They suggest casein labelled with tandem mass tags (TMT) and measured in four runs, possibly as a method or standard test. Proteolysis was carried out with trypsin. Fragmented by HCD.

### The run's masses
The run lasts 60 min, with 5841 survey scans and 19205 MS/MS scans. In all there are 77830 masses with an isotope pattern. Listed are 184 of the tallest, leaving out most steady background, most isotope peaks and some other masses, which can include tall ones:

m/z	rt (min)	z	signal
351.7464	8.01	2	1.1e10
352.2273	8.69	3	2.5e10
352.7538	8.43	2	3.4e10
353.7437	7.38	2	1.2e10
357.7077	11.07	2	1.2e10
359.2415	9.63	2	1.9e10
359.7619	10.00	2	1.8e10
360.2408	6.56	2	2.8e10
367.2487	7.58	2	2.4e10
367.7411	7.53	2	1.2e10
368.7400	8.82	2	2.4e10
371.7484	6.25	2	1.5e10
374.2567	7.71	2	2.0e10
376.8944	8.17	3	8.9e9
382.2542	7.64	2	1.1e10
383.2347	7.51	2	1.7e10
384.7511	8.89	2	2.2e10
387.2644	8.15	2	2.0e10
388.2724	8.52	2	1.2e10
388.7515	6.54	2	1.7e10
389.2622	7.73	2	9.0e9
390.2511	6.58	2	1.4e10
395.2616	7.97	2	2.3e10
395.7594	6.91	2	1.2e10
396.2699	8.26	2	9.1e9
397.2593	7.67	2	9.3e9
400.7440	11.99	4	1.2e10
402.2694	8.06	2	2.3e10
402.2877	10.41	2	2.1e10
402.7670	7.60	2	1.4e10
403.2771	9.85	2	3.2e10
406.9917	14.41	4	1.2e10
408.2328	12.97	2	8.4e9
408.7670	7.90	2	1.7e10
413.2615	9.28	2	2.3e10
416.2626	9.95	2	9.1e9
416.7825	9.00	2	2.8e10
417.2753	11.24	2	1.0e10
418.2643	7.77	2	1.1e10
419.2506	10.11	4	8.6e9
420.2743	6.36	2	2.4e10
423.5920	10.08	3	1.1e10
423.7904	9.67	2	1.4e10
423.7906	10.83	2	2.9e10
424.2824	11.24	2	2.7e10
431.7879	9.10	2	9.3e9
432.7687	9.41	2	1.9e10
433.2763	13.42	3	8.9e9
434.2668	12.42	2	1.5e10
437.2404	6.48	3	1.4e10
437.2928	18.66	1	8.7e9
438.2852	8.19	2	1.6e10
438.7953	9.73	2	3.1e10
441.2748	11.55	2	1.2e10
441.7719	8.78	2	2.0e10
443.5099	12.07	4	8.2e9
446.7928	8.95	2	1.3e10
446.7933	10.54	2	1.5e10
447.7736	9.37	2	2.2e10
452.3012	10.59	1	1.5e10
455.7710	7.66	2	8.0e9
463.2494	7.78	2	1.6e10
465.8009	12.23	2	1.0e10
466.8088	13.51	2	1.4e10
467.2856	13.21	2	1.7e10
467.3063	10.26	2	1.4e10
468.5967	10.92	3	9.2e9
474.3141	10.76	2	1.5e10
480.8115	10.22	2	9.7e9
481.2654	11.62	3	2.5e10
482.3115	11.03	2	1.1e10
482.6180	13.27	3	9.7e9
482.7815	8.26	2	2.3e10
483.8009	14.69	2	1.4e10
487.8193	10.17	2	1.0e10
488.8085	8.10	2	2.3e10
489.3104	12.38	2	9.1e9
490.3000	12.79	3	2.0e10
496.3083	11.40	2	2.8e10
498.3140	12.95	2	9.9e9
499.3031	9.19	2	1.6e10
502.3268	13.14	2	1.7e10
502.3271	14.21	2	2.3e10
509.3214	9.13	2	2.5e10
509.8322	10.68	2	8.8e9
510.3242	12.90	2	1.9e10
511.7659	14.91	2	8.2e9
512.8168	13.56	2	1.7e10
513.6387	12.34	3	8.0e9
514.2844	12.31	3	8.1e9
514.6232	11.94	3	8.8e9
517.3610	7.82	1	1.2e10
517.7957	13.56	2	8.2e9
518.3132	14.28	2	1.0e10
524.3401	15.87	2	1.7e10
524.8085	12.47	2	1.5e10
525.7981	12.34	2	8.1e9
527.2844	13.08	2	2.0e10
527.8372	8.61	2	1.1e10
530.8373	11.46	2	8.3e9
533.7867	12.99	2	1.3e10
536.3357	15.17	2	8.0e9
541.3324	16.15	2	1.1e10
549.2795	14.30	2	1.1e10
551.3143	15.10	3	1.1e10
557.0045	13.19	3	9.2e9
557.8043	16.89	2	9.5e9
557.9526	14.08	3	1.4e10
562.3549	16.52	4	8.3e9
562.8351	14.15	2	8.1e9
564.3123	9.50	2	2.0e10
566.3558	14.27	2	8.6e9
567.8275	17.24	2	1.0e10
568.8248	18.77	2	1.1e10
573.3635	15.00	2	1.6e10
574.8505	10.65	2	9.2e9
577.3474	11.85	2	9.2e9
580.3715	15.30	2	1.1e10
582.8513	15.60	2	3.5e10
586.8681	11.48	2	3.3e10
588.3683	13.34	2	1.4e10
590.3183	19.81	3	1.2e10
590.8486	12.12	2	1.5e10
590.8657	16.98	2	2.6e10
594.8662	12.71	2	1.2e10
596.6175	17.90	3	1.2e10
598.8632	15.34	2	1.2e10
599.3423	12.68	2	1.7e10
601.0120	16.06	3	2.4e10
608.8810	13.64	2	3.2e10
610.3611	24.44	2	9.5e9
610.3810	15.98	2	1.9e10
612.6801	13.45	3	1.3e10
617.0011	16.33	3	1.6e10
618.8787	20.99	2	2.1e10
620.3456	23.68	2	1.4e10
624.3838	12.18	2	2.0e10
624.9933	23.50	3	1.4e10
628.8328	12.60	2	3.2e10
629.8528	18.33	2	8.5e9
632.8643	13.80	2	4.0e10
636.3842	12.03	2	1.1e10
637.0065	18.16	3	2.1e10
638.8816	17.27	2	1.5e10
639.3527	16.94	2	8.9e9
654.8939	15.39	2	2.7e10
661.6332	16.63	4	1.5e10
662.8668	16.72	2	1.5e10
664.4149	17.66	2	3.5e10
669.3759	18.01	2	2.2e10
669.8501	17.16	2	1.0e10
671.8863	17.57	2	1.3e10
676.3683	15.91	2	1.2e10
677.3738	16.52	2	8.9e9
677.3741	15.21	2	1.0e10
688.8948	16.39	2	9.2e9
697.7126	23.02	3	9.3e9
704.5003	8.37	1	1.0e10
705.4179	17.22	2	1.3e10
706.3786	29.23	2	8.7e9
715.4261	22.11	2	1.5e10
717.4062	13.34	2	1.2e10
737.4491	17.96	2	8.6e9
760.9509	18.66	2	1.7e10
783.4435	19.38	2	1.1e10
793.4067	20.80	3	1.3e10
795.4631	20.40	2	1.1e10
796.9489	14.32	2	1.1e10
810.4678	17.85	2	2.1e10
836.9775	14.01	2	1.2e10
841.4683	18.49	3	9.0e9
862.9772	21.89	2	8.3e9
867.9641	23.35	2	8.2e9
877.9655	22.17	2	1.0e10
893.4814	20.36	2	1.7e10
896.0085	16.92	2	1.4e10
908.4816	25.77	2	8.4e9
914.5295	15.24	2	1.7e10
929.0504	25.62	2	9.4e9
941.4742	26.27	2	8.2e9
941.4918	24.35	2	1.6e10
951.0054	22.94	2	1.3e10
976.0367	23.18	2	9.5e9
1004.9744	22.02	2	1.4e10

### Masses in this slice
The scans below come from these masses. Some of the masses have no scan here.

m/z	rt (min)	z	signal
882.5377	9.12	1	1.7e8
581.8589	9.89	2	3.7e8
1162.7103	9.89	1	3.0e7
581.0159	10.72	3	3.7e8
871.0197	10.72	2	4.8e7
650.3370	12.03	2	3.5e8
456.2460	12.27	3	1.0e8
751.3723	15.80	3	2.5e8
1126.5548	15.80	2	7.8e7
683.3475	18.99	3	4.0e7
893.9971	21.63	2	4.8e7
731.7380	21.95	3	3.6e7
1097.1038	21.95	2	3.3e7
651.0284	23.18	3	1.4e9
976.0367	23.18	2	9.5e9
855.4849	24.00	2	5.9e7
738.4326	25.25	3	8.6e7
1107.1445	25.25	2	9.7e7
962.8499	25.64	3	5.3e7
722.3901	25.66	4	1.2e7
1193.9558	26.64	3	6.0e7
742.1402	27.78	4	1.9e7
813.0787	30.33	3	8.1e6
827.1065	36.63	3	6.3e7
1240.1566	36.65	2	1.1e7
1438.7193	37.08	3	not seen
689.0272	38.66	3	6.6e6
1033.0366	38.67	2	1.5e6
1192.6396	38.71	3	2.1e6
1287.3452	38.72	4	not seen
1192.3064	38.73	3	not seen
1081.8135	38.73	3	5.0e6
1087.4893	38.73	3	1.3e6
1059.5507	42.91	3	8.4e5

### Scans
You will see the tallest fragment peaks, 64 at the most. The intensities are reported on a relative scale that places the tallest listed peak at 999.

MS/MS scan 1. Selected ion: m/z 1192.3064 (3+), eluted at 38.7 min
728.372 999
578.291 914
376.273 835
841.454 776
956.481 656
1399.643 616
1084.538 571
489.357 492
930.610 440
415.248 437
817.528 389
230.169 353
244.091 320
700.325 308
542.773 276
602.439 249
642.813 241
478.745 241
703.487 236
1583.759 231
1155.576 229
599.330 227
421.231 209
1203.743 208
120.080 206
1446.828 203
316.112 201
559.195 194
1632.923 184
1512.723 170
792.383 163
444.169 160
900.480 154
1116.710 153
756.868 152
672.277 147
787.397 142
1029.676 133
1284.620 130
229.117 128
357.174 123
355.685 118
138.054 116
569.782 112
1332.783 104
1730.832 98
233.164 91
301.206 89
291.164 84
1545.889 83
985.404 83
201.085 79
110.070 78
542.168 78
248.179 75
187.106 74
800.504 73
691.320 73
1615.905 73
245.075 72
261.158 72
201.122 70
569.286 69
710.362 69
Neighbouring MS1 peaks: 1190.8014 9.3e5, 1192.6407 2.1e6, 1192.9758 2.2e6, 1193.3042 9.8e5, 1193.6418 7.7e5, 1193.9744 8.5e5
Labelled peaks: 376.27 [y1]; 489.36 [y2]; 602.44 [y3]; 703.49 [y4]; 817.53 [y5]; 930.61 [y6]; 1029.68 [y7]; 1116.71 [y8]; 1203.74 [y9]; 1332.78 [y10]; 1446.83 [y11]; 1545.89 [y12]; 1632.92 [y13]; 301.21 [b1]; 415.25 [b2]; 599.33 [b4]; 728.37 [b5]; 841.45 [b6]; 956.48 [b7]; 1084.54 [b8]; 1155.58 [b9]; 1284.62 [b10]; 1399.64 [b11]; 1512.72 [b12]; 1583.76 [b13]; 1730.83 [b14]; 800.50 [y5-17]; 1615.91 [y13-17]; 710.36 [b5-18]; 187.11 [int. VS]; 201.09 [int. AE]; 201.12 [int. LD-28]; 229.12 [int. LD]; 233.16 [int. FL-28]; 244.09 [int. DQ]; 245.08 [int. ED]; 261.16 [int. FL]; 316.11 [int. AED]; 357.17 [int. LDQ]; 444.17 [int. DQAE]; 120.08 [Imm-F]; 230.17 [whole tag]
Peptide candidates:
#1 (tmt)-ANPSELDQAEDLAFLVSVNESSVLNTLLK(tmt) (prob. 0.99)

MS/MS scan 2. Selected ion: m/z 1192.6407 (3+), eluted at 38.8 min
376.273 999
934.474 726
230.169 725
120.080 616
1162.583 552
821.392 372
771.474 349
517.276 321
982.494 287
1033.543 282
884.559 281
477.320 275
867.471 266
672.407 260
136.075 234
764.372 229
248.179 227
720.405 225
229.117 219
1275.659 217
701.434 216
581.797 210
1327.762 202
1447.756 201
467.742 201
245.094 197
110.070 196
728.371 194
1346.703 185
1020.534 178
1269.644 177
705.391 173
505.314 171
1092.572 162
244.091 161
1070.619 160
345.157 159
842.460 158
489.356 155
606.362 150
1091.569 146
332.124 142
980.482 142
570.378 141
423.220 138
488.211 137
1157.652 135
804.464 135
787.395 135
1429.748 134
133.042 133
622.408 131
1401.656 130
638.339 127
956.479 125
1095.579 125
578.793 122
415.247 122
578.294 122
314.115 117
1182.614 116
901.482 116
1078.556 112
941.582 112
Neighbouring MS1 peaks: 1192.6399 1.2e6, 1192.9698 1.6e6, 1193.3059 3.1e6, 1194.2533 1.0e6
Labelled peaks: 376.27 [y1]; 489.36 [y2]; 415.25 [b2]; 728.37 [b5]; 956.48 [b7]; 120.08 [Imm-F]; 230.17 [whole tag]
Peptide candidates:
#1 (tmt)-ANPSELDQAEDLAFLVSVNESSVLNTLLK(tmt) selected as M+1 (prob. 0.60)
#2 none of these (prob. 0.40)

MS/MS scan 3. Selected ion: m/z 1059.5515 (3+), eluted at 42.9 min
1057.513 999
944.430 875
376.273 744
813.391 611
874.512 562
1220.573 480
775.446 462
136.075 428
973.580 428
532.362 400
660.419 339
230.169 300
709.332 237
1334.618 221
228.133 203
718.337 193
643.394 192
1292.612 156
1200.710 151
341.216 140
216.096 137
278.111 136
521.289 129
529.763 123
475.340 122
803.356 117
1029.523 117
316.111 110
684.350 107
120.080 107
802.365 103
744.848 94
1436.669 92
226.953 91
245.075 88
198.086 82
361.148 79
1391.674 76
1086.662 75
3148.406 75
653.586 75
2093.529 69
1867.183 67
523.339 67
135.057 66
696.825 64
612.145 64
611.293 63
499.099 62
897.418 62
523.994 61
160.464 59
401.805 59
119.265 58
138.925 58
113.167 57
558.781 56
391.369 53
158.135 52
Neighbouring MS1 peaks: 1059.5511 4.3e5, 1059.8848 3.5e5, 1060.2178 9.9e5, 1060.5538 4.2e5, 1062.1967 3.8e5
Labelled peaks: 376.27 [y1]; 475.34 [y2]; 532.36 [y3]; 660.42 [y4]; 775.45 [y5]; 874.51 [y6]; 973.58 [y7]; 1086.66 [y8]; 1200.71 [y9]; 521.29 [b2]; 684.35 [b3]; 813.39 [b4]; 944.43 [b5]; 1057.51 [b6]; 1220.57 [b7]; 1334.62 [b8]; 643.39 [y4-17]; 1029.52 [a6]; 198.09 [int. NT-18]; 216.10 [int. NT]; 228.13 [int. LN]; 245.08 [int. DE]; 278.11 [int. YN]; 316.11 [int. ADE]; 341.22 [int. LLN]; 136.08 [Imm-Y]; 230.17 [whole tag]
Peptide candidates:
#1 (tmt)-QYYEMLYNTADELLNLVVDQGVK(tmt) (prob. 0.99)

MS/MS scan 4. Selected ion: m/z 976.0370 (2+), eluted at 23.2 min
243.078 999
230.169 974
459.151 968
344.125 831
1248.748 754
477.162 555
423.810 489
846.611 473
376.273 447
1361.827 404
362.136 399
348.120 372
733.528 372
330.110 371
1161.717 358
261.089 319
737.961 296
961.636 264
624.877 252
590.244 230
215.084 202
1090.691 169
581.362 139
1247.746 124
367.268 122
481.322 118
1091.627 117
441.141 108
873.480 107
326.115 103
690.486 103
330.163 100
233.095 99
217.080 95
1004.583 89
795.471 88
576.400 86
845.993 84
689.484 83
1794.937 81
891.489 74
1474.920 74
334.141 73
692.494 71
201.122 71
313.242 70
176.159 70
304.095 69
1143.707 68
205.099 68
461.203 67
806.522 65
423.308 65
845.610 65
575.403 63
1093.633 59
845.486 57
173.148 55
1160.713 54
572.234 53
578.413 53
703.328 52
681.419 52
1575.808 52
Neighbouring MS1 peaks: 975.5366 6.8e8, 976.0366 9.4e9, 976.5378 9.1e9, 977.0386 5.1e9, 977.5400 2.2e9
Labelled peaks: 376.27 [y1]; 733.53 [y2]; 846.61 [y3]; 961.64 [y4]; 1161.72 [y6]; 581.36 [y6(2+)]; 1248.75 [y7]; 624.88 [y7(2+)]; 1361.83 [y8]; 681.42 [y8(2+)]; 1474.92 [y9]; 737.96 [y9(2+)]; 795.47 [y10(2+)]; 845.99 [y11(2+)]; 261.09 [b2]; 362.14 [b3]; 477.16 [b4]; 590.24 [b5]; 703.33 [b6]; 1575.81 [b12]; 1143.71 [y6-18]; 243.08 [b2-18]; 344.13 [b3-18]; 459.15 [b4-18]; 572.23 [b5-18]; 233.10 [a2]; 334.14 [a3]; 201.12 [int. LS]; 217.08 [int. TD]; 330.11 [int. MTD-18]; 330.16 [int. TDL]; 348.12 [int. MTD]; 461.20 [int. MTDL]; 230.17 [whole tag]
Peptide candidates:
#1 (ac)-SMTDLLSAEDIK(tmt)K(tmt) (prob. 0.99)

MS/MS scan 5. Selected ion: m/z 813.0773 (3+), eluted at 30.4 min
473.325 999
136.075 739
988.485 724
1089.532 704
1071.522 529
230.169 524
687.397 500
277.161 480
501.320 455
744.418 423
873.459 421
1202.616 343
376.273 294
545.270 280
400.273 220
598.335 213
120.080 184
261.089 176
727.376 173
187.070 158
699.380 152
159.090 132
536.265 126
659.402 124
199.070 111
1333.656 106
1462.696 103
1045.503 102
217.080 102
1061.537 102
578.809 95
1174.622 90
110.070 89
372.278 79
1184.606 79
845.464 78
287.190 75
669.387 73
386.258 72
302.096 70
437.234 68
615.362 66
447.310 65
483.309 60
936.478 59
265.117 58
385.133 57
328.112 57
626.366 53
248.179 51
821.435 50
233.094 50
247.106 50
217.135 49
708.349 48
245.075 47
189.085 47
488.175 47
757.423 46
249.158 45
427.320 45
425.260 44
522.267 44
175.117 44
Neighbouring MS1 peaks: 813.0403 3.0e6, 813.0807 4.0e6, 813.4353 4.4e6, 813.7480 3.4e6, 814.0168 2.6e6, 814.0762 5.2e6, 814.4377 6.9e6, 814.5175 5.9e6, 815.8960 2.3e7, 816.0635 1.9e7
Labelled peaks: 376.27 [y1]; 473.33 [y2]; 699.38 [y4]; 287.19 [b1]; 400.27 [b2]; 501.32 [b3]; 687.40 [b4]; 744.42 [b5]; 873.46 [b6]; 988.49 [b7]; 1089.53 [b8]; 1202.62 [b9]; 1333.66 [b10]; 1462.70 [b11]; 277.16 [y3-17(2+)]; 483.31 [b3-18]; 669.39 [b4-18]; 1071.52 [b8-18]; 1184.61 [b9-18]; 372.28 [a2]; 659.40 [a4]; 845.46 [a6]; 1061.54 [a8]; 1174.62 [a9]; 187.07 [int. GE]; 189.09 [int. DT-28]; 199.07 [int. DT-18]; 217.08 [int. DT]; 233.09 [int. ME-28]; 245.08 [int. ED]; 261.09 [int. ME]; 302.10 [int. GED]; 488.18 [int. WGED]; 136.08 [Imm-Y]; 159.09 [Imm-W]; 230.17 [whole tag]
Peptide candidates:
#1 (tmt)-GITWGEDTLMEYLEN(-nh3)PK(tmt) (prob. 0.75)
#2 none of these (prob. 0.25)

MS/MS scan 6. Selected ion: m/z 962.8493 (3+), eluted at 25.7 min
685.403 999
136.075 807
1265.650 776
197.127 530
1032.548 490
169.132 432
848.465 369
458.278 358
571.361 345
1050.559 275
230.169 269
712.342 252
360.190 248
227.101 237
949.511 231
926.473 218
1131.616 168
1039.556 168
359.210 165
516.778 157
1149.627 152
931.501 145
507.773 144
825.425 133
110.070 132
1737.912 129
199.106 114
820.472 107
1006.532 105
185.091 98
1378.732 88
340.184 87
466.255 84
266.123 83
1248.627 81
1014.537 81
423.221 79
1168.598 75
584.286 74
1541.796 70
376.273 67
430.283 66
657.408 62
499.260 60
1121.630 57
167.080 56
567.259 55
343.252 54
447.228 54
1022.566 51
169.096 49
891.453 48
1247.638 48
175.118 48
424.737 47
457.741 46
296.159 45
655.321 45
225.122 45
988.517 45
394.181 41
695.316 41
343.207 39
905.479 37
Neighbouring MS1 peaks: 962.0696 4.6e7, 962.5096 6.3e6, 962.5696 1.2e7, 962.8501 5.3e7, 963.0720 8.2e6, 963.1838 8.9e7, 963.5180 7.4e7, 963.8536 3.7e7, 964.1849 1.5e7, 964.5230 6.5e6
Labelled peaks: 175.12 [y1]; 447.23 [y4]; 584.29 [y5]; 655.32 [y6]; 712.34 [y7]; 825.43 [y8]; 926.47 [y9]; 1039.56 [y10]; 1168.60 [y11]; 1265.65 [y12]; 1378.73 [y13]; 1541.80 [y14]; 1737.91 [y16]; 359.21 [b1]; 458.28 [b2]; 571.36 [b3]; 685.40 [b4]; 848.47 [b5]; 949.51 [b6]; 1050.56 [b7]; 1149.63 [b8]; 567.26 [y5-17]; 695.32 [y7-17]; 1247.64 [y12-18]; 1248.63 [y12-17]; 931.50 [b6-18]; 1032.55 [b7-18]; 1131.62 [b8-18]; 430.28 [a2]; 657.41 [a4]; 820.47 [a5]; 1022.57 [a7]; 1121.63 [a8]; 169.13 [int. VP-28]; 197.13 [int. VP]; 199.11 [int. PE-28]; 227.10 [int. PE]; 266.12 [int. HQ]; 340.18 [int. LPE]; 360.19 [int. PVY]; 394.18 [int. GAHQ]; 110.07 [Imm-H]; 136.08 [Imm-Y]; 230.17 [whole tag]
Peptide candidates:
#1 (tmt)-EVLNYTTVPVYLPEITIGAHQGSR (prob. 0.99)

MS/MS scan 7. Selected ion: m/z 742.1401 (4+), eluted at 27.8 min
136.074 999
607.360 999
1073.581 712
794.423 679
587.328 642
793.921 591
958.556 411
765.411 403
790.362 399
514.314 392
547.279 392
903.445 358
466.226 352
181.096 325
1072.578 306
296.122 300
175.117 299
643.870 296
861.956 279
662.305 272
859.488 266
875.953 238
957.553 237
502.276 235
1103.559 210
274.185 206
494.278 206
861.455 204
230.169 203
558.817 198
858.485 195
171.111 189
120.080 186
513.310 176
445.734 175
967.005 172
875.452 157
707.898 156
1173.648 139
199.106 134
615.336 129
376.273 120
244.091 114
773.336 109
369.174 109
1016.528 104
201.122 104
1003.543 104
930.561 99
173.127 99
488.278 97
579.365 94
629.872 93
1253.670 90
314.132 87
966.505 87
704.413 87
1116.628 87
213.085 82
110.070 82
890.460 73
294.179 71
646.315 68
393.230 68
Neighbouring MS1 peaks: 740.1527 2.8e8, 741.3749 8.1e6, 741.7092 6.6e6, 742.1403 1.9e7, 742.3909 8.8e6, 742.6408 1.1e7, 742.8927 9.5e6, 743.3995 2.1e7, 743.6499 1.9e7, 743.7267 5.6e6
Labelled peaks: 175.12 [y1]; 274.19 [y2]; 547.28 [y5]; 662.31 [y6]; 790.36 [y7]; 903.45 [y8]; 1016.53 [y9]; 1103.56 [y10]; 615.34 [b3]; 890.46 [b5]; 445.73 [b5(2+)]; 1003.54 [b6]; 502.28 [b6(2+)]; 1116.63 [b7]; 558.82 [b7(2+)]; 1173.65 [b8]; 587.33 [b8(2+)]; 643.87 [b9(2+)]; 707.90 [b10(2+)]; 765.41 [b11(2+)]; 793.92 [b12(2+)]; 875.45 [b13(2+)]; 773.34 [y7-17]; 966.51 [b15-18(2+)]; 967.01 [b15-17(2+)]; 171.11 [int. IG]; 173.13 [int. LS-28]; 201.12 [int. LS]; 244.09 [int. QD]; 120.08 [Imm-F]; 136.07 [Imm-Y]; 230.17 [whole tag]; 794.42 [b12(2+) isotope]; 875.95 [b13(2+) isotope]
Peptide candidates:
#1 (tmt)-RNDFQLIGIQDGYLSLLQDSGEVR (prob. 0.99)

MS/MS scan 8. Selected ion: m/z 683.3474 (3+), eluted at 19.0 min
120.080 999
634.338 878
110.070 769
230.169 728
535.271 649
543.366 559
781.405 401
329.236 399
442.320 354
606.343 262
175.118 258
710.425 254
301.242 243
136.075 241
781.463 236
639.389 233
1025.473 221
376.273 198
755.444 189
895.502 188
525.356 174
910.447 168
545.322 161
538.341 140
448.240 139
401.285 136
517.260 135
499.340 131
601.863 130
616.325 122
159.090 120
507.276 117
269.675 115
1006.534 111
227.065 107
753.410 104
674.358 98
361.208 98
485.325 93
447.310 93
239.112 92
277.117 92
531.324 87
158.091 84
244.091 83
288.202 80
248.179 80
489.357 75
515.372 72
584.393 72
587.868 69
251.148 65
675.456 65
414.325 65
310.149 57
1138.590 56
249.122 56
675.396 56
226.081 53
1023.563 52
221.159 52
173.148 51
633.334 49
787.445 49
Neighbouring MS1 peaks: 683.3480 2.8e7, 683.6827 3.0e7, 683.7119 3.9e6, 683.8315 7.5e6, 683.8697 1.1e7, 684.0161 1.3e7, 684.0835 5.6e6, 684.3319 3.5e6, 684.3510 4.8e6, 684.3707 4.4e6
Labelled peaks: 175.12 [y1]; 288.20 [y2]; 401.29 [y3]; 538.34 [y4]; 269.68 [y4(2+)]; 639.39 [y5]; 710.43 [y6]; 781.46 [y7]; 895.50 [y8]; 1023.56 [y9]; 1138.59 [y10]; 361.21 [b1]; 448.24 [b2]; 535.27 [b3]; 634.34 [b4]; 781.41 [b5]; 910.45 [b6]; 1025.47 [b7]; 158.09 [y1-17]; 1006.53 [y9-17]; 517.26 [b3-18]; 616.33 [b4-18]; 507.28 [a3]; 606.34 [a4]; 753.41 [a5]; 239.11 [int. TH]; 244.09 [int. DQ]; 249.12 [int. FE-28]; 251.15 [int. HL]; 277.12 [int. FE]; 310.15 [int. ATH]; 110.07 [Imm-H]; 120.08 [Imm-F]; 230.17 [whole tag]
Peptide candidates:
#1 (tmt)-MSSVFEDQNAATHLIR (prob. 0.99)

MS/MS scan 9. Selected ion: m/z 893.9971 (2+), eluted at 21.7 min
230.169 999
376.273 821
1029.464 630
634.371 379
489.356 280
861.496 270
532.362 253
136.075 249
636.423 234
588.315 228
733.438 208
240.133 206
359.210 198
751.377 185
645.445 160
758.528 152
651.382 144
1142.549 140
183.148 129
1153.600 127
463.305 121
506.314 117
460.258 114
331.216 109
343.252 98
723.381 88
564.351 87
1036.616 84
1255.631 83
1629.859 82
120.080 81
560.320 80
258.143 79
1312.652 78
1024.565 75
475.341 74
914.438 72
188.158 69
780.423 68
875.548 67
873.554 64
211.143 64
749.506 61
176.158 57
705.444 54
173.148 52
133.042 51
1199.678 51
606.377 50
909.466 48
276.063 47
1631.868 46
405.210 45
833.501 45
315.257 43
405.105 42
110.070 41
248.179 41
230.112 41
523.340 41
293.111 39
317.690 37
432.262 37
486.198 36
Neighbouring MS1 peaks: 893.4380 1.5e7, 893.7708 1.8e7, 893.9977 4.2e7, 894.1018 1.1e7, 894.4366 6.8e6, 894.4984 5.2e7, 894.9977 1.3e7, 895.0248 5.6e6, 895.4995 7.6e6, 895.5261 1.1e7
Labelled peaks: 376.27 [y1]; 475.34 [y2]; 532.36 [y3]; 645.45 [y4]; 758.53 [y5]; 873.55 [y6]; 1036.62 [y7]; 1199.68 [y8]; 359.21 [b1]; 460.26 [b2]; 588.32 [b3]; 751.38 [b4]; 914.44 [b5]; 1029.46 [b6]; 1142.55 [b7]; 1255.63 [b8]; 1312.65 [b9]; 331.22 [a1]; 432.26 [a2]; 560.32 [a3]; 723.38 [a4]; 230.11 [int. TQ]; 136.08 [Imm-Y]; 230.17 [whole tag]
Peptide candidates:
#1 (tmt)-ETQYYDILGVK(tmt) (prob. 0.99)

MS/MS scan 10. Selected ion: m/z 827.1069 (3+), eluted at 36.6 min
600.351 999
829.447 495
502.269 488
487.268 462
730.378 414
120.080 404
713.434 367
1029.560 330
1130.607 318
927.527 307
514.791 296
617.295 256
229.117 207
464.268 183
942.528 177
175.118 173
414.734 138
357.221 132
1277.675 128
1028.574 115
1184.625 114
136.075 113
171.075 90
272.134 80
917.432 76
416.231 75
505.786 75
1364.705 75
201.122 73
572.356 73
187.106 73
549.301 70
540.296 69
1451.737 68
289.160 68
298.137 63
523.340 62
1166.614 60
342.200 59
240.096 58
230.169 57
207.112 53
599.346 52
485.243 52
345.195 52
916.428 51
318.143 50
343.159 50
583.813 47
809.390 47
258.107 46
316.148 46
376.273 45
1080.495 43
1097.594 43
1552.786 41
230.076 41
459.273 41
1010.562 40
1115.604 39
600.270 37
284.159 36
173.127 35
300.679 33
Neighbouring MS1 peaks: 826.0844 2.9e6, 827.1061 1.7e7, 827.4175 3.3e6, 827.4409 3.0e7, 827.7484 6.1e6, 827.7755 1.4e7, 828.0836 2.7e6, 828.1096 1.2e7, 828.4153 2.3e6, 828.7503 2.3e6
Labelled peaks: 175.12 [y1]; 289.16 [y2]; 502.27 [y4]; 617.30 [y5]; 730.38 [y6]; 829.45 [y7]; 942.53 [y8]; 1029.56 [y9]; 1130.61 [y10]; 1277.68 [y11]; 1364.71 [y12]; 1451.74 [y13]; 1552.79 [y14]; 345.20 [b1]; 416.23 [b2]; 487.27 [b3]; 600.35 [b4]; 713.43 [b5]; 927.53 [b7]; 1028.57 [b8]; 1115.60 [b9]; 272.13 [y2-17]; 485.24 [y4-17]; 600.27 [y5-17]; 1010.56 [b8-18]; 1097.59 [b9-18]; 1184.63 [b10-18]; 459.27 [a3]; 572.36 [a4]; 173.13 [int. VT-28]; 201.12 [int. VT]; 229.12 [int. ID]; 230.08 [int. DN]; 298.14 [int. DVT-18]; 316.15 [int. DVT]; 342.20 [int. IID]; 343.16 [int. LDN]; 120.08 [Imm-F]; 230.17 [whole tag]
Peptide candidates:
#1 (tmt)-DAAIIDVTSSFTSLVLDNVNR (prob. 0.99)

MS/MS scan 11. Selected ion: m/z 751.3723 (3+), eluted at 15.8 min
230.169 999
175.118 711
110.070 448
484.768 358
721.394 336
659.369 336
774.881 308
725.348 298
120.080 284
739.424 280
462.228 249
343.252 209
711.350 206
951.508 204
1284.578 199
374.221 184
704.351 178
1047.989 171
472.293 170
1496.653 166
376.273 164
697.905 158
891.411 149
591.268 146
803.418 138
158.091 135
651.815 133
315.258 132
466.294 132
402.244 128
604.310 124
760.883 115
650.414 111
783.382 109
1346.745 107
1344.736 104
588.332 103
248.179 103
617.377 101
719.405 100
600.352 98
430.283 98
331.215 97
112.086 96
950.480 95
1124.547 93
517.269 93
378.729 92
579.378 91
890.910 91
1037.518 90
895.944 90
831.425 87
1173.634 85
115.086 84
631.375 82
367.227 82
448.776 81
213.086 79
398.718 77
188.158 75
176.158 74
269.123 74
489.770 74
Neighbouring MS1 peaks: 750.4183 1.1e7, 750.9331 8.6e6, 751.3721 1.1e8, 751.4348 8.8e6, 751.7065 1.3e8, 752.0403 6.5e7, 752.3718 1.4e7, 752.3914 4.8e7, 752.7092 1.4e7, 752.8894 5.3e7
Labelled peaks: 175.12 [y1]; 462.23 [y4]; 591.27 [y5]; 704.35 [y6]; 803.42 [y7]; 950.48 [y8]; 1037.52 [y9]; 1124.55 [y10]; 1284.58 [y11]; 1496.65 [y13]; 890.91 [y15(2+)]; 343.25 [b1]; 472.29 [b2]; 600.35 [b3]; 378.73 [b4(2+)]; 484.77 [b6(2+)]; 651.82 [b9(2+)]; 725.35 [b10(2+)]; 774.88 [b11(2+)]; 831.43 [b12(2+)]; 895.94 [b13(2+)]; 158.09 [y1-17]; 739.42 [b4-17]; 951.51 [b6-17]; 315.26 [a1]; 213.09 [int. PD]; 112.09 [Imm-R-17]; 120.08 [Imm-F]; 230.17 [whole tag]; 891.41 [y15(2+) isotope]
Peptide candidates:
#1 (tmt)-IEQRPDC(cam)SSFVIESAER (prob. 0.99)

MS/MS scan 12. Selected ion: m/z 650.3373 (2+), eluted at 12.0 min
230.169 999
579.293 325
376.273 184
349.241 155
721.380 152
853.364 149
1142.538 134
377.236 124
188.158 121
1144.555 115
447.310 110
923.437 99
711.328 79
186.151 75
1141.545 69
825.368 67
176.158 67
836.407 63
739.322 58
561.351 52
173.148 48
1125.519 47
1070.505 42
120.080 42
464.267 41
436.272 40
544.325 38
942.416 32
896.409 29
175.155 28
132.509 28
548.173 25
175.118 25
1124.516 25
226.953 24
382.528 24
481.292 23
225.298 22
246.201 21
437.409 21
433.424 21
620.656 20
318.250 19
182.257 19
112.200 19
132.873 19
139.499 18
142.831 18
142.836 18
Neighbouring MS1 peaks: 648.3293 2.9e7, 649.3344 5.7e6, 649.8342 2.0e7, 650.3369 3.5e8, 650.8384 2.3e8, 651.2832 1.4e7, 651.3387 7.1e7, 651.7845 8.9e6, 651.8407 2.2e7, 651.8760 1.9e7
Labelled peaks: 376.27 [y1]; 447.31 [y2]; 561.35 [y3]; 721.38 [y4]; 836.41 [y5]; 923.44 [y6]; 377.24 [b1]; 464.27 [b2]; 579.29 [b3]; 739.32 [b4]; 853.36 [b5]; 544.33 [y3-17]; 349.24 [a1]; 436.27 [a2]; 711.33 [a4]; 825.37 [a5]; 120.08 [Imm-F]; 230.17 [whole tag]
Peptide candidates:
#1 (tmt)-FSDC(cam)NAK(tmt) (prob. 0.99)

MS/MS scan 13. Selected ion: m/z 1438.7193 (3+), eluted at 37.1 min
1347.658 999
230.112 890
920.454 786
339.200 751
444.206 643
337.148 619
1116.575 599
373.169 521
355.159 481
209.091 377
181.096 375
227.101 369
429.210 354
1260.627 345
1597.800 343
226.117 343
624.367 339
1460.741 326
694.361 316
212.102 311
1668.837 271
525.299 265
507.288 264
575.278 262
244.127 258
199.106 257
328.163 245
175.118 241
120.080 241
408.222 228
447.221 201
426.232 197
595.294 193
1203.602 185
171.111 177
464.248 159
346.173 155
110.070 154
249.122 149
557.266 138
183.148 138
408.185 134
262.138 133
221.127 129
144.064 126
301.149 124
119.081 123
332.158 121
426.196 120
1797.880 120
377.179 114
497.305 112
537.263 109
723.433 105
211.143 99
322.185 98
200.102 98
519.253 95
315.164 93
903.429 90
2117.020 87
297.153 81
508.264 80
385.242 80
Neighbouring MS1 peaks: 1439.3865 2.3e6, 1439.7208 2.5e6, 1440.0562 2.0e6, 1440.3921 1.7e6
Labelled peaks: 175.12 [y1]; 322.19 [y2]; 508.26 [y3]; 595.29 [y4]; 694.36 [y5]; 920.45 [y7]; 1116.58 [y9]; 1203.60 [y10]; 1260.63 [y11]; 1347.66 [y12]; 1460.74 [y13]; 1597.80 [y14]; 1668.84 [y15]; 1797.88 [y16]; 2117.02 [y19]; 144.06 [b1]; 373.17 [b3]; 444.21 [b4]; 903.43 [y7-17]; 227.10 [b2-18]; 355.16 [b3-18]; 426.20 [b4-18]; 171.11 [int. PT-28]; 181.10 [int. PT-18]; 183.15 [int. PL-28]; 199.11 [int. PT]; 200.10 [int. QA]; 211.14 [int. PL]; 212.10 [int. TQ-18]; 221.13 [int. TF-28]; 226.12 [int. QP]; 230.11 [int. TQ]; 244.13 [int. AAT]; 249.12 [int. TF]; 297.15 [int. QAP]; 301.15 [int. TQA]; 315.16 [int. QSV]; 328.16 [int. PTF-18]; 339.20 [int. QPL]; 346.17 [int. PTF]; 377.18 [int. FTQ]; 385.24 [int. SVVV]; 426.23 [int. PLQS]; 447.22 [int. PTFT]; 525.30 [int. PLQSV]; 575.28 [int. PTFTQ]; 624.37 [int. PLQSVV]; 110.07 [Imm-H]; 120.08 [Imm-F]
Peptide candidates:
#1 (ac)-TTQAPTFTQPLQSVVVLEGSAATFEAHISGSPVPEVSWFR (prob. 0.90)

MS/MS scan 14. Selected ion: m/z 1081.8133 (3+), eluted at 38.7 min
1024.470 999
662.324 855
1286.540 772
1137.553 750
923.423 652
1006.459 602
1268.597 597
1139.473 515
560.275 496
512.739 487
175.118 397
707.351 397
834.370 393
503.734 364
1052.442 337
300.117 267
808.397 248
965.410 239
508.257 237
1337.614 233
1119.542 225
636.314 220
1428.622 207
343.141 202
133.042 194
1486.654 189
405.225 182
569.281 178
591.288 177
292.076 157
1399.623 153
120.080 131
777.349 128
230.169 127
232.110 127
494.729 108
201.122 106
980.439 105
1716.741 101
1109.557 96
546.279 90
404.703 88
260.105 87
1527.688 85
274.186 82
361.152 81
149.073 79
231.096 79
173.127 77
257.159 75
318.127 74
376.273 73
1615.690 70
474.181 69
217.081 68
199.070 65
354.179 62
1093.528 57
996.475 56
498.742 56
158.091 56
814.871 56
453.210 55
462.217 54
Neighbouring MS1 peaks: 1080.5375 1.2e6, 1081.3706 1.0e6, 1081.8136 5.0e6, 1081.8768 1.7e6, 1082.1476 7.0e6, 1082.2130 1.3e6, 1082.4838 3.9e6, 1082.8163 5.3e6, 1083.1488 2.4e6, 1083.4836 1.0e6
Labelled peaks: 175.12 [y1]; 274.19 [y2]; 405.23 [y3]; 591.29 [y5]; 662.32 [y6]; 777.35 [y7]; 834.37 [y8]; 965.41 [y9]; 1052.44 [y10]; 1139.47 [y11]; 1286.54 [y12]; 1399.62 [y13]; 1486.65 [y14]; 1615.69 [y15]; 1716.74 [y16]; 508.26 [b2]; 636.31 [b3]; 707.35 [b4]; 808.40 [b5]; 923.42 [b6]; 1024.47 [b7]; 1137.55 [b8]; 1268.60 [b9]; 1428.62 [b10]; 1527.69 [b11]; 158.09 [y1-17]; 257.16 [y2-17]; 1006.46 [b7-18]; 1119.54 [b8-18]; 996.48 [a7]; 1109.56 [a8]; 173.13 [int. VT-28]; 199.07 [int. TD-18]; 201.12 [int. VT]; 217.08 [int. TD]; 231.10 [int. TE]; 232.11 [int. C(cam)V-28]; 260.11 [int. C(cam)V]; 292.08 [int. MC(cam)]; 300.12 [int. TDT-18]; 318.13 [int. TDT]; 343.14 [int. C(cam)VT-18]; 361.15 [int. C(cam)VT]; 120.08 [Imm-F]; 133.04 [Imm-C(cam)]; 230.17 [whole tag]
Peptide candidates:
#1 (tmt)-YDQATDTIMC(cam)VTESIFSSMGDAGEMVR (prob. 0.99)

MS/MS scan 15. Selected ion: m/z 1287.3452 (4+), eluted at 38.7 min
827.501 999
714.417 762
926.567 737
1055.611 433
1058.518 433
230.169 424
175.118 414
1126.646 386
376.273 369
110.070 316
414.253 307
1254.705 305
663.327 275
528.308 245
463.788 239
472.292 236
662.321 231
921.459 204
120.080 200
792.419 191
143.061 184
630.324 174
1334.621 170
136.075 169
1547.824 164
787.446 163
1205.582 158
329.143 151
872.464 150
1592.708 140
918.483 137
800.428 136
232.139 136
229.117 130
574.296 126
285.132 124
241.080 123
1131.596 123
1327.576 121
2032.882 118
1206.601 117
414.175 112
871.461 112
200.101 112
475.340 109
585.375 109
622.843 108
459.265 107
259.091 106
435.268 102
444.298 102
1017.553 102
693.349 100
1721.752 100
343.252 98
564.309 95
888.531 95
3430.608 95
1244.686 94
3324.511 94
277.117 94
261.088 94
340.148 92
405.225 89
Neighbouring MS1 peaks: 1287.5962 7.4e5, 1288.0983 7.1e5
Labelled peaks: 175.12 [y1]; 435.27 [y3]; 564.31 [y4]; 693.35 [y5]; 792.42 [y6]; 921.46 [y7]; 1058.52 [y8]; 1205.58 [y9]; 1334.62 [y10]; 1592.71 [y12]; 1721.75 [y13]; 1327.58 [y20(2+)]; 343.25 [b1]; 472.29 [b2]; 585.38 [b3]; 714.42 [b4]; 827.50 [b5]; 926.57 [b6]; 1055.61 [b7]; 1126.65 [b8]; 1254.71 [b9]; 444.30 [a2]; 200.10 [int. AQ]; 229.12 [int. VE]; 241.08 [int. EE-18]; 259.09 [int. EE]; 277.12 [int. FE]; 285.13 [int. FH]; 329.14 [int. EAQ]; 414.18 [int. FHE]; 110.07 [Imm-H]; 120.08 [Imm-F]; 136.08 [Imm-Y]; 230.17 [whole tag]
Peptide candidates:
#1 (tmt)-IELELVEAQVEEAFEEEQFHEVQEYFEEEEFHEVEEFIR selected as M+1 (prob. 0.98)

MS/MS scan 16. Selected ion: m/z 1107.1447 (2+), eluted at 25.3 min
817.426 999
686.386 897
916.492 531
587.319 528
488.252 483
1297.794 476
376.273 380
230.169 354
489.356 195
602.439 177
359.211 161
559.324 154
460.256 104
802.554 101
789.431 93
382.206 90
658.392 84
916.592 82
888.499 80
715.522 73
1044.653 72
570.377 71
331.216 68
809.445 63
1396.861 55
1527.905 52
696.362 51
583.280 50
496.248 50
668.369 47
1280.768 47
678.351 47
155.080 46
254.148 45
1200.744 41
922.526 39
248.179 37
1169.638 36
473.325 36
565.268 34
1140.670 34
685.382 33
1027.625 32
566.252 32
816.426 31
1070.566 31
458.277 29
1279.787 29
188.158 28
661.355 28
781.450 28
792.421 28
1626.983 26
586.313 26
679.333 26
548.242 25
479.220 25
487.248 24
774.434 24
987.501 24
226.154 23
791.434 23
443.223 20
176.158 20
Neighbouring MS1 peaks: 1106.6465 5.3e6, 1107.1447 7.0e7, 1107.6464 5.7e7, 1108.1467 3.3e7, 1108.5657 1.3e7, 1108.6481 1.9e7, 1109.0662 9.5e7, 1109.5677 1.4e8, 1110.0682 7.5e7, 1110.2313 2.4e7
Labelled peaks: 376.27 [y1]; 489.36 [y2]; 602.44 [y3]; 715.52 [y4]; 802.55 [y5]; 916.59 [y6]; 1044.65 [y7]; 1200.74 [y9]; 1297.79 [y10]; 1396.86 [y11]; 1527.91 [y12]; 1626.98 [y13]; 359.21 [b1]; 488.25 [b2]; 587.32 [b3]; 686.39 [b4]; 817.43 [b5]; 916.49 [b6]; 1070.57 [b8]; 1169.64 [b9]; 1027.63 [y7-17]; 1279.79 [y10-18]; 1280.77 [y10-17]; 331.22 [a1]; 460.26 [a2]; 559.32 [a3]; 658.39 [a4]; 789.43 [a5]; 888.50 [a6]; 155.08 [int. PG]; 254.15 [int. VPG]; 382.21 [int. PGVQ]; 443.22 [int. QNSL]; 496.25 [int. PGVQN]; 583.28 [int. PGVQNS]; 230.17 [whole tag]
Peptide candidates:
#1 (tmt)-EEVVMVPGVQNSLLLK(tmt) (prob. 0.99)

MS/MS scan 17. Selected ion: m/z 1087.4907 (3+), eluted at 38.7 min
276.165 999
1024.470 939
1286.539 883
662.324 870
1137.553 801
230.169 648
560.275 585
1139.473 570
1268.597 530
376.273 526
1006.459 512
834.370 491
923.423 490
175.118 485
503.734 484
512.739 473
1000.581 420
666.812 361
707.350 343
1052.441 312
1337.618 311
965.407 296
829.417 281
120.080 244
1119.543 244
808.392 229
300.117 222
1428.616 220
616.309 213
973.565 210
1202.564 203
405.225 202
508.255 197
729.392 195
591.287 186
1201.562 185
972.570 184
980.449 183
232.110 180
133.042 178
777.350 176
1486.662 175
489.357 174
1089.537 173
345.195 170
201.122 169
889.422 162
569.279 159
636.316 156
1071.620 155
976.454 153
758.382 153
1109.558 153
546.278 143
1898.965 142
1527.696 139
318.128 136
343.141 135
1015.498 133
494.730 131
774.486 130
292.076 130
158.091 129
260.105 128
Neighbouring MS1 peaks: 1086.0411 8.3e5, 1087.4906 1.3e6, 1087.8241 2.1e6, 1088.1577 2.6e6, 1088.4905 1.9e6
Labelled peaks: 175.12 [y1]; 405.23 [y3]; 591.29 [y5]; 662.32 [y6]; 777.35 [y7]; 834.37 [y8]; 965.41 [y9]; 1052.44 [y10]; 1139.47 [y11]; 1286.54 [y12]; 1486.66 [y14]; 508.26 [b2]; 636.32 [b3]; 707.35 [b4]; 808.39 [b5]; 923.42 [b6]; 1024.47 [b7]; 1137.55 [b8]; 158.09 [y1-17]; 1006.46 [b7-18]; 1119.54 [b8-18]; 1109.56 [a8]; 201.12 [int. VT]; 232.11 [int. C(cam)V-28]; 260.11 [int. C(cam)V]; 300.12 [int. TDT-18]; 318.13 [int. TDT]; 120.08 [Imm-F]; 133.04 [Imm-C(cam)]; 230.17 [whole tag]
Peptide candidates:
#1 (tmt)-YDQATDTIM(ox)C(cam)VTESIFSSMGDAGEMVR selected as M+1 (prob. 0.90)

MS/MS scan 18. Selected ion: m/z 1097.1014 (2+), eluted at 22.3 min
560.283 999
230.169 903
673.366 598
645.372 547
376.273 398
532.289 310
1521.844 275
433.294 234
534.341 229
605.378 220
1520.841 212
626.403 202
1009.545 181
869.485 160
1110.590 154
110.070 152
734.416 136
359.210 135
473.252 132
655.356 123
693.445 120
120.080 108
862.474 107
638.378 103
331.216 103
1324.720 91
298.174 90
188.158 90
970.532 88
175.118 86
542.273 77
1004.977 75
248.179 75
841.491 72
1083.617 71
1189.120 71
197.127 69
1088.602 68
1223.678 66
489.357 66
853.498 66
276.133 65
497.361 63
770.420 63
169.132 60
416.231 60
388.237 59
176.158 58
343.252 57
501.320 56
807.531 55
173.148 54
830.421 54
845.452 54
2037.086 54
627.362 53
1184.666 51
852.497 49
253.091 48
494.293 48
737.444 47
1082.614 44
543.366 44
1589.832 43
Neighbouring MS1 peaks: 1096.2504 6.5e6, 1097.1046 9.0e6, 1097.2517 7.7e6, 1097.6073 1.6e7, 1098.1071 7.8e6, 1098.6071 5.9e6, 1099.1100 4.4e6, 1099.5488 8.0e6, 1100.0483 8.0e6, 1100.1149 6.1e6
Labelled peaks: 376.27 [y1]; 433.29 [y2]; 534.34 [y3]; 605.38 [y4]; 734.42 [y5]; 862.47 [y6]; 1009.55 [y7]; 1110.59 [y8]; 1223.68 [y9]; 1324.72 [y10]; 1520.84 [y12]; 359.21 [b1]; 416.23 [b2]; 473.25 [b3]; 560.28 [b4]; 673.37 [b5]; 770.42 [b6]; 869.49 [b7]; 970.53 [b8]; 1083.62 [b9]; 1184.67 [b10]; 845.45 [y6-17]; 542.27 [b4-18]; 655.36 [b5-18]; 331.22 [a1]; 388.24 [a2]; 532.29 [a4]; 645.37 [a5]; 841.49 [a7]; 169.13 [int. PV-28]; 197.13 [int. PV]; 276.13 [int. FQ]; 298.17 [int. SIP]; 120.08 [Imm-F]; 230.17 [whole tag]; 1521.84 [y12 isotope]
Peptide candidates:
#1 (tmt)-EGGSIPVTLTFQEATGK(tmt) (prob. 0.99)

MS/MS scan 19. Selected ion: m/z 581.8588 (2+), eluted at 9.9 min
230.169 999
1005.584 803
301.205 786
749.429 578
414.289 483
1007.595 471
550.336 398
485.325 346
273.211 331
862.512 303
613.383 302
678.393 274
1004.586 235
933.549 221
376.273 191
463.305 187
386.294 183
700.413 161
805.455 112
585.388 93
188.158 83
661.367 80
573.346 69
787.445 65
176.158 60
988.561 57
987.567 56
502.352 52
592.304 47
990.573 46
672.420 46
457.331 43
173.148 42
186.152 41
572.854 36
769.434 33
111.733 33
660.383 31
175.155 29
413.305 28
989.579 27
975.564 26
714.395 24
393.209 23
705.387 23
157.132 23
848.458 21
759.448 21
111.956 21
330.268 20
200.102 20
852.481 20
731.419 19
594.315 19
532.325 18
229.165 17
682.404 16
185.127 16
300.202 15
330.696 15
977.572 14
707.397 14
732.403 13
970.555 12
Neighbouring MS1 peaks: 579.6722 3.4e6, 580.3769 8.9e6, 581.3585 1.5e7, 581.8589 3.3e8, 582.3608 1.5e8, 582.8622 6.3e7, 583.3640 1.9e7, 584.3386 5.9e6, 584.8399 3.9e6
Labelled peaks: 376.27 [y1]; 463.31 [y2]; 550.34 [y3]; 678.39 [y4]; 749.43 [y5]; 862.51 [y6]; 301.21 [b1]; 414.29 [b2]; 485.33 [b3]; 613.38 [b4]; 700.41 [b5]; 787.45 [b6]; 532.33 [y3-18]; 660.38 [y4-18]; 661.37 [y4-17]; 330.70 [y4-18(2+)]; 731.42 [y5-18]; 732.40 [y5-17]; 682.40 [b5-18]; 769.43 [b6-18]; 273.21 [a1]; 386.29 [a2]; 457.33 [a3]; 585.39 [a4]; 672.42 [a5]; 759.45 [a6]; 572.85 [parent-18(2+)]; 573.35 [parent-17(2+)]; 157.13 [int. IA-28]; 185.13 [int. IA]; 200.10 [int. AQ]; 230.17 [whole tag]
Peptide candidates:
#1 (tmt)-AIAQSSK(tmt) (prob. 0.99)

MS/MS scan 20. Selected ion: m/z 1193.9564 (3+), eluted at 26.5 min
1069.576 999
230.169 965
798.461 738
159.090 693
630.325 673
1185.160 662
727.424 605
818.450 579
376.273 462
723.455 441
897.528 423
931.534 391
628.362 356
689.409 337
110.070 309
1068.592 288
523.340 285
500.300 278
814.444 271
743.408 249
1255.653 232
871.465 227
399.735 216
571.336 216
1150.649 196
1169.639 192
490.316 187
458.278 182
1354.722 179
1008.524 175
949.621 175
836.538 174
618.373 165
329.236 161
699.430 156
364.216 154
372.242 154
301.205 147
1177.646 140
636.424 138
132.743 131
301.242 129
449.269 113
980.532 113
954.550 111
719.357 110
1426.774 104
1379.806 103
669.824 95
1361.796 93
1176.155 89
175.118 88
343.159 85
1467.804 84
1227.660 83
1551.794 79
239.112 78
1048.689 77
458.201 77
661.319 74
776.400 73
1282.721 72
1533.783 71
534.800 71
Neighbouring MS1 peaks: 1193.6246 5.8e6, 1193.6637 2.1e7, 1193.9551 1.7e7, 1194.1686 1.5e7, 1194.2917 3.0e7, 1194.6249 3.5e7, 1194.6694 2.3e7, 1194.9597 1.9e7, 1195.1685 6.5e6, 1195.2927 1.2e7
Labelled peaks: 376.27 [y1]; 490.32 [y2]; 618.37 [y3]; 689.41 [y4]; 818.45 [y5]; 931.53 [y6]; 1068.59 [y7]; 534.80 [y7(2+)]; 1169.64 [y8]; 1282.72 [y9]; 1426.77 [y11]; 301.21 [b1]; 372.24 [b2]; 500.30 [b3]; 571.34 [b4]; 628.36 [b5]; 727.42 [b6]; 798.46 [b7]; 897.53 [b8]; 954.55 [b9]; 1069.58 [b10]; 1255.65 [b11]; 1354.72 [b12]; 1467.80 [b13]; 699.43 [a6]; 1227.66 [a11]; 239.11 [int. TH]; 343.16 [int. AVGD]; 458.20 [int. VGDW]; 110.07 [Imm-H]; 159.09 [Imm-W]; 230.17 [whole tag]
Peptide candidates:
#1 (tmt)-AAQAGVAVGDWVLSIDGENAGSLTHIEAQNK(tmt) (prob. 0.99)

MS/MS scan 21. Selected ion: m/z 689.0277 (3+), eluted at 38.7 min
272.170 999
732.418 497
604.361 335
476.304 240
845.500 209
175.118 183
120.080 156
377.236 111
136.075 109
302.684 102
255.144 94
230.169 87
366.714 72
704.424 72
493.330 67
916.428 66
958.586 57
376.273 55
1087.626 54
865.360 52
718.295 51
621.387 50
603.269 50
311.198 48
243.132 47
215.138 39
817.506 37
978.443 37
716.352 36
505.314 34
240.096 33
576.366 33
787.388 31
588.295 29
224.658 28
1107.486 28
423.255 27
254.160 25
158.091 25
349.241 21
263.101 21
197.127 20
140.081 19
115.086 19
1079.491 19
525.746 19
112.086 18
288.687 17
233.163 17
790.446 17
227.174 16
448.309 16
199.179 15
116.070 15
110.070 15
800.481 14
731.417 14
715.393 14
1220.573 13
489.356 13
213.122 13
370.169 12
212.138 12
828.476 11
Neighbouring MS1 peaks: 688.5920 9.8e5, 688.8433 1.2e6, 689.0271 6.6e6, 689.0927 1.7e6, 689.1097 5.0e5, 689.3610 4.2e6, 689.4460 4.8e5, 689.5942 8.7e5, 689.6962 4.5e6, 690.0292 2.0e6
Labelled peaks: 175.12 [y1]; 272.17 [y2]; 603.27 [y5]; 718.30 [y6]; 865.36 [y7]; 978.44 [y8]; 1107.49 [y9]; 1220.57 [y10]; 377.24 [b1]; 476.30 [b2]; 604.36 [b3]; 732.42 [b4]; 845.50 [b5]; 958.59 [b6]; 1087.63 [b7]; 158.09 [y1-17]; 254.16 [y2-18]; 255.14 [y2-17]; 370.17 [y3-17]; 715.39 [b4-17]; 828.48 [b5-17]; 349.24 [a1]; 448.31 [a2]; 576.37 [a3]; 704.42 [a4]; 817.51 [a5]; 199.18 [int. LL-28]; 215.14 [int. LE-28]; 227.17 [int. LL]; 243.13 [int. LE]; 263.10 [int. FD]; 112.09 [Imm-R-17]; 120.08 [Imm-F]; 230.17 [whole tag]
Peptide candidates:
#1 (tmt)-FVQQLLELFDSEDPR (prob. 0.99)

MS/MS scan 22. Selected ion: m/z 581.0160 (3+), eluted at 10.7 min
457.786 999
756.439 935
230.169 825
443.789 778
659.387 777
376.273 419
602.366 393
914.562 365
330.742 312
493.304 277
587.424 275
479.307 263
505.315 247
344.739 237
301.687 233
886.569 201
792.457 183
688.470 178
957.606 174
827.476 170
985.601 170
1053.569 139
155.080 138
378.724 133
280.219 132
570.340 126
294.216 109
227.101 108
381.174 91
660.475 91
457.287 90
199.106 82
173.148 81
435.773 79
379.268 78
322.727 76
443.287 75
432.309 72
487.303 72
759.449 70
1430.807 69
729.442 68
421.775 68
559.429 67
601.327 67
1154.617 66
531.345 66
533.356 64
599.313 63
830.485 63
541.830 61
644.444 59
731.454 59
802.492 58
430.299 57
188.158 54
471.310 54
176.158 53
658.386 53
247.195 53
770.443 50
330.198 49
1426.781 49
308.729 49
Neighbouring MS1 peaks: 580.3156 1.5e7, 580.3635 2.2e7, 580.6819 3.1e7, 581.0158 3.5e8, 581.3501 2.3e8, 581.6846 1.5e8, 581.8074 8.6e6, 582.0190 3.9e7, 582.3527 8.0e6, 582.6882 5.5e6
Labelled peaks: 376.27 [y1]; 505.32 [y2]; 602.37 [y3]; 301.69 [y3(2+)]; 659.39 [y4]; 330.20 [y4(2+)]; 756.44 [y5]; 378.72 [y5(2+)]; 827.48 [y6]; 1053.57 [y8]; 1154.62 [y9]; 587.42 [b1]; 294.22 [b1(2+)]; 688.47 [b2]; 344.74 [b2(2+)]; 914.56 [b4]; 457.79 [b4(2+)]; 985.60 [b5]; 493.30 [b5(2+)]; 541.83 [b6(2+)]; 570.34 [b7(2+)]; 487.30 [y2-18]; 559.43 [a1]; 660.48 [a2]; 886.57 [a4]; 957.61 [a5]; 155.08 [int. PG]; 199.11 [int. TP]; 227.10 [int. PE]; 381.17 [int. PGPE]; 230.17 [whole tag]
Peptide candidates:
#1 (tmt)-K(tmt)TPEAPGPEK(tmt) (prob. 0.99)

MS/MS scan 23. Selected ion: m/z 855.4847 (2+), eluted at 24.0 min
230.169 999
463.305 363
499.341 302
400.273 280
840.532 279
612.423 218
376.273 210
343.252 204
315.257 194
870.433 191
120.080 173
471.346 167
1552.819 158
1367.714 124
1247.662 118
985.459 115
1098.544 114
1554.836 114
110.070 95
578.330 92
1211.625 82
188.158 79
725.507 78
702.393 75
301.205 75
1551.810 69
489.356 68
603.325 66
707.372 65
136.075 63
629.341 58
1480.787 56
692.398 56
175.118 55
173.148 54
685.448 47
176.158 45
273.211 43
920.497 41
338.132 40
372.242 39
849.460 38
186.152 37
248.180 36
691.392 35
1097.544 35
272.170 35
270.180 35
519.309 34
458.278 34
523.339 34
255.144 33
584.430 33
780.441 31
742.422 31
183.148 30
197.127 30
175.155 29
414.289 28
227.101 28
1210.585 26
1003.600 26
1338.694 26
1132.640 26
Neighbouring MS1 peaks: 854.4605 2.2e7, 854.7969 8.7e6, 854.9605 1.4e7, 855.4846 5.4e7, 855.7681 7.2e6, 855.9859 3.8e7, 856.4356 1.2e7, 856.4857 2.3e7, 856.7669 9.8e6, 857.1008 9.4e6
Labelled peaks: 376.27 [y1]; 463.31 [y2]; 578.33 [y3]; 707.37 [y4]; 870.43 [y5]; 985.46 [y6]; 1098.54 [y7]; 1211.63 [y8]; 1367.71 [y10]; 343.25 [b1]; 400.27 [b2]; 499.34 [b3]; 612.42 [b4]; 725.51 [b5]; 840.53 [b6]; 1003.60 [b7]; 1132.64 [b8]; 1247.66 [b9]; 315.26 [a1]; 471.35 [a3]; 584.43 [a4]; 270.18 [int. GVL]; 136.08 [Imm-Y]; 230.17 [whole tag]
Peptide candidates:
#1 (tmt)-IGVLLDYEDSK(tmt) (prob. 0.99)

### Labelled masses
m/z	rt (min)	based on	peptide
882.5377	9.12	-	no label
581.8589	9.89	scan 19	(tmt)-AIAQSSK(tmt)
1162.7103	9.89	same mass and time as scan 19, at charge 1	(tmt)-AIAQSSK(tmt)
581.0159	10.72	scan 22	(tmt)-K(tmt)TPEAPGPEK(tmt)
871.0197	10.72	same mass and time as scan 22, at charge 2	(tmt)-K(tmt)TPEAPGPEK(tmt)
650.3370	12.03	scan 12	(tmt)-FSDC(cam)NAK(tmt)
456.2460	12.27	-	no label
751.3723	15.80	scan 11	(tmt)-IEQRPDC(cam)SSFVIESAER
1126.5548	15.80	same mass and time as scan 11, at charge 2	(tmt)-IEQRPDC(cam)SSFVIESAER
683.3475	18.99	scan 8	(tmt)-MSSVFEDQNAATHLIR
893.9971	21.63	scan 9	(tmt)-ETQYYDILGVK(tmt)
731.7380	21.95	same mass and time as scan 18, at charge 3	(tmt)-EGGSIPVTLTFQEATGK(tmt)
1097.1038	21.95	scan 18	(tmt)-EGGSIPVTLTFQEATGK(tmt)
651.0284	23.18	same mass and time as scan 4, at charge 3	(ac)-SMTDLLSAEDIK(tmt)K(tmt)
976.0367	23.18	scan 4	(ac)-SMTDLLSAEDIK(tmt)K(tmt)
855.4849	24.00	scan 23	(tmt)-IGVLLDYEDSK(tmt)
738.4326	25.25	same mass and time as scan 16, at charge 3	(tmt)-EEVVMVPGVQNSLLLK(tmt)
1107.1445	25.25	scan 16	(tmt)-EEVVMVPGVQNSLLLK(tmt)
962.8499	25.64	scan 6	(tmt)-EVLNYTTVPVYLPEITIGAHQGSR
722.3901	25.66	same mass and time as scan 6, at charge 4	(tmt)-EVLNYTTVPVYLPEITIGAHQGSR
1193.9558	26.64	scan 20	(tmt)-AAQAGVAVGDWVLSIDGENAGSLTHIEAQNK(tmt)
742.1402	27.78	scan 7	(tmt)-RNDFQLIGIQDGYLSLLQDSGEVR
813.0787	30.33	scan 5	(tmt)-GITWGEDTLMEYLEN(-nh3)PK(tmt) (uncertain)
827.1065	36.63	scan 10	(tmt)-DAAIIDVTSSFTSLVLDNVNR
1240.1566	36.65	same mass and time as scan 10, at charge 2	(tmt)-DAAIIDVTSSFTSLVLDNVNR
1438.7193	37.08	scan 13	(ac)-TTQAPTFTQPLQSVVVLEGSAATFEAHISGSPVPEVSWFR
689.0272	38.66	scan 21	(tmt)-FVQQLLELFDSEDPR
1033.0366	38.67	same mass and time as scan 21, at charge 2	(tmt)-FVQQLLELFDSEDPR
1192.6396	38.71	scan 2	(tmt)-ANPSELDQAEDLAFLVSVNESSVLNTLLK(tmt) selected as M+1 (uncertain)
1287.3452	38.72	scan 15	(tmt)-IELELVEAQVEEAFEEEQFHEVQEYFEEEEFHEVEEFIR selected as M+1
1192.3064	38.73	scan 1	(tmt)-ANPSELDQAEDLAFLVSVNESSVLNTLLK(tmt)
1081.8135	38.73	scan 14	(tmt)-YDQATDTIMC(cam)VTESIFSSMGDAGEMVR
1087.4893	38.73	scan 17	(tmt)-YDQATDTIM(ox)C(cam)VTESIFSSMGDAGEMVR selected as M+1
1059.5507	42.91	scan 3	(tmt)-QYYEMLYNTADELLNLVVDQGVK(tmt)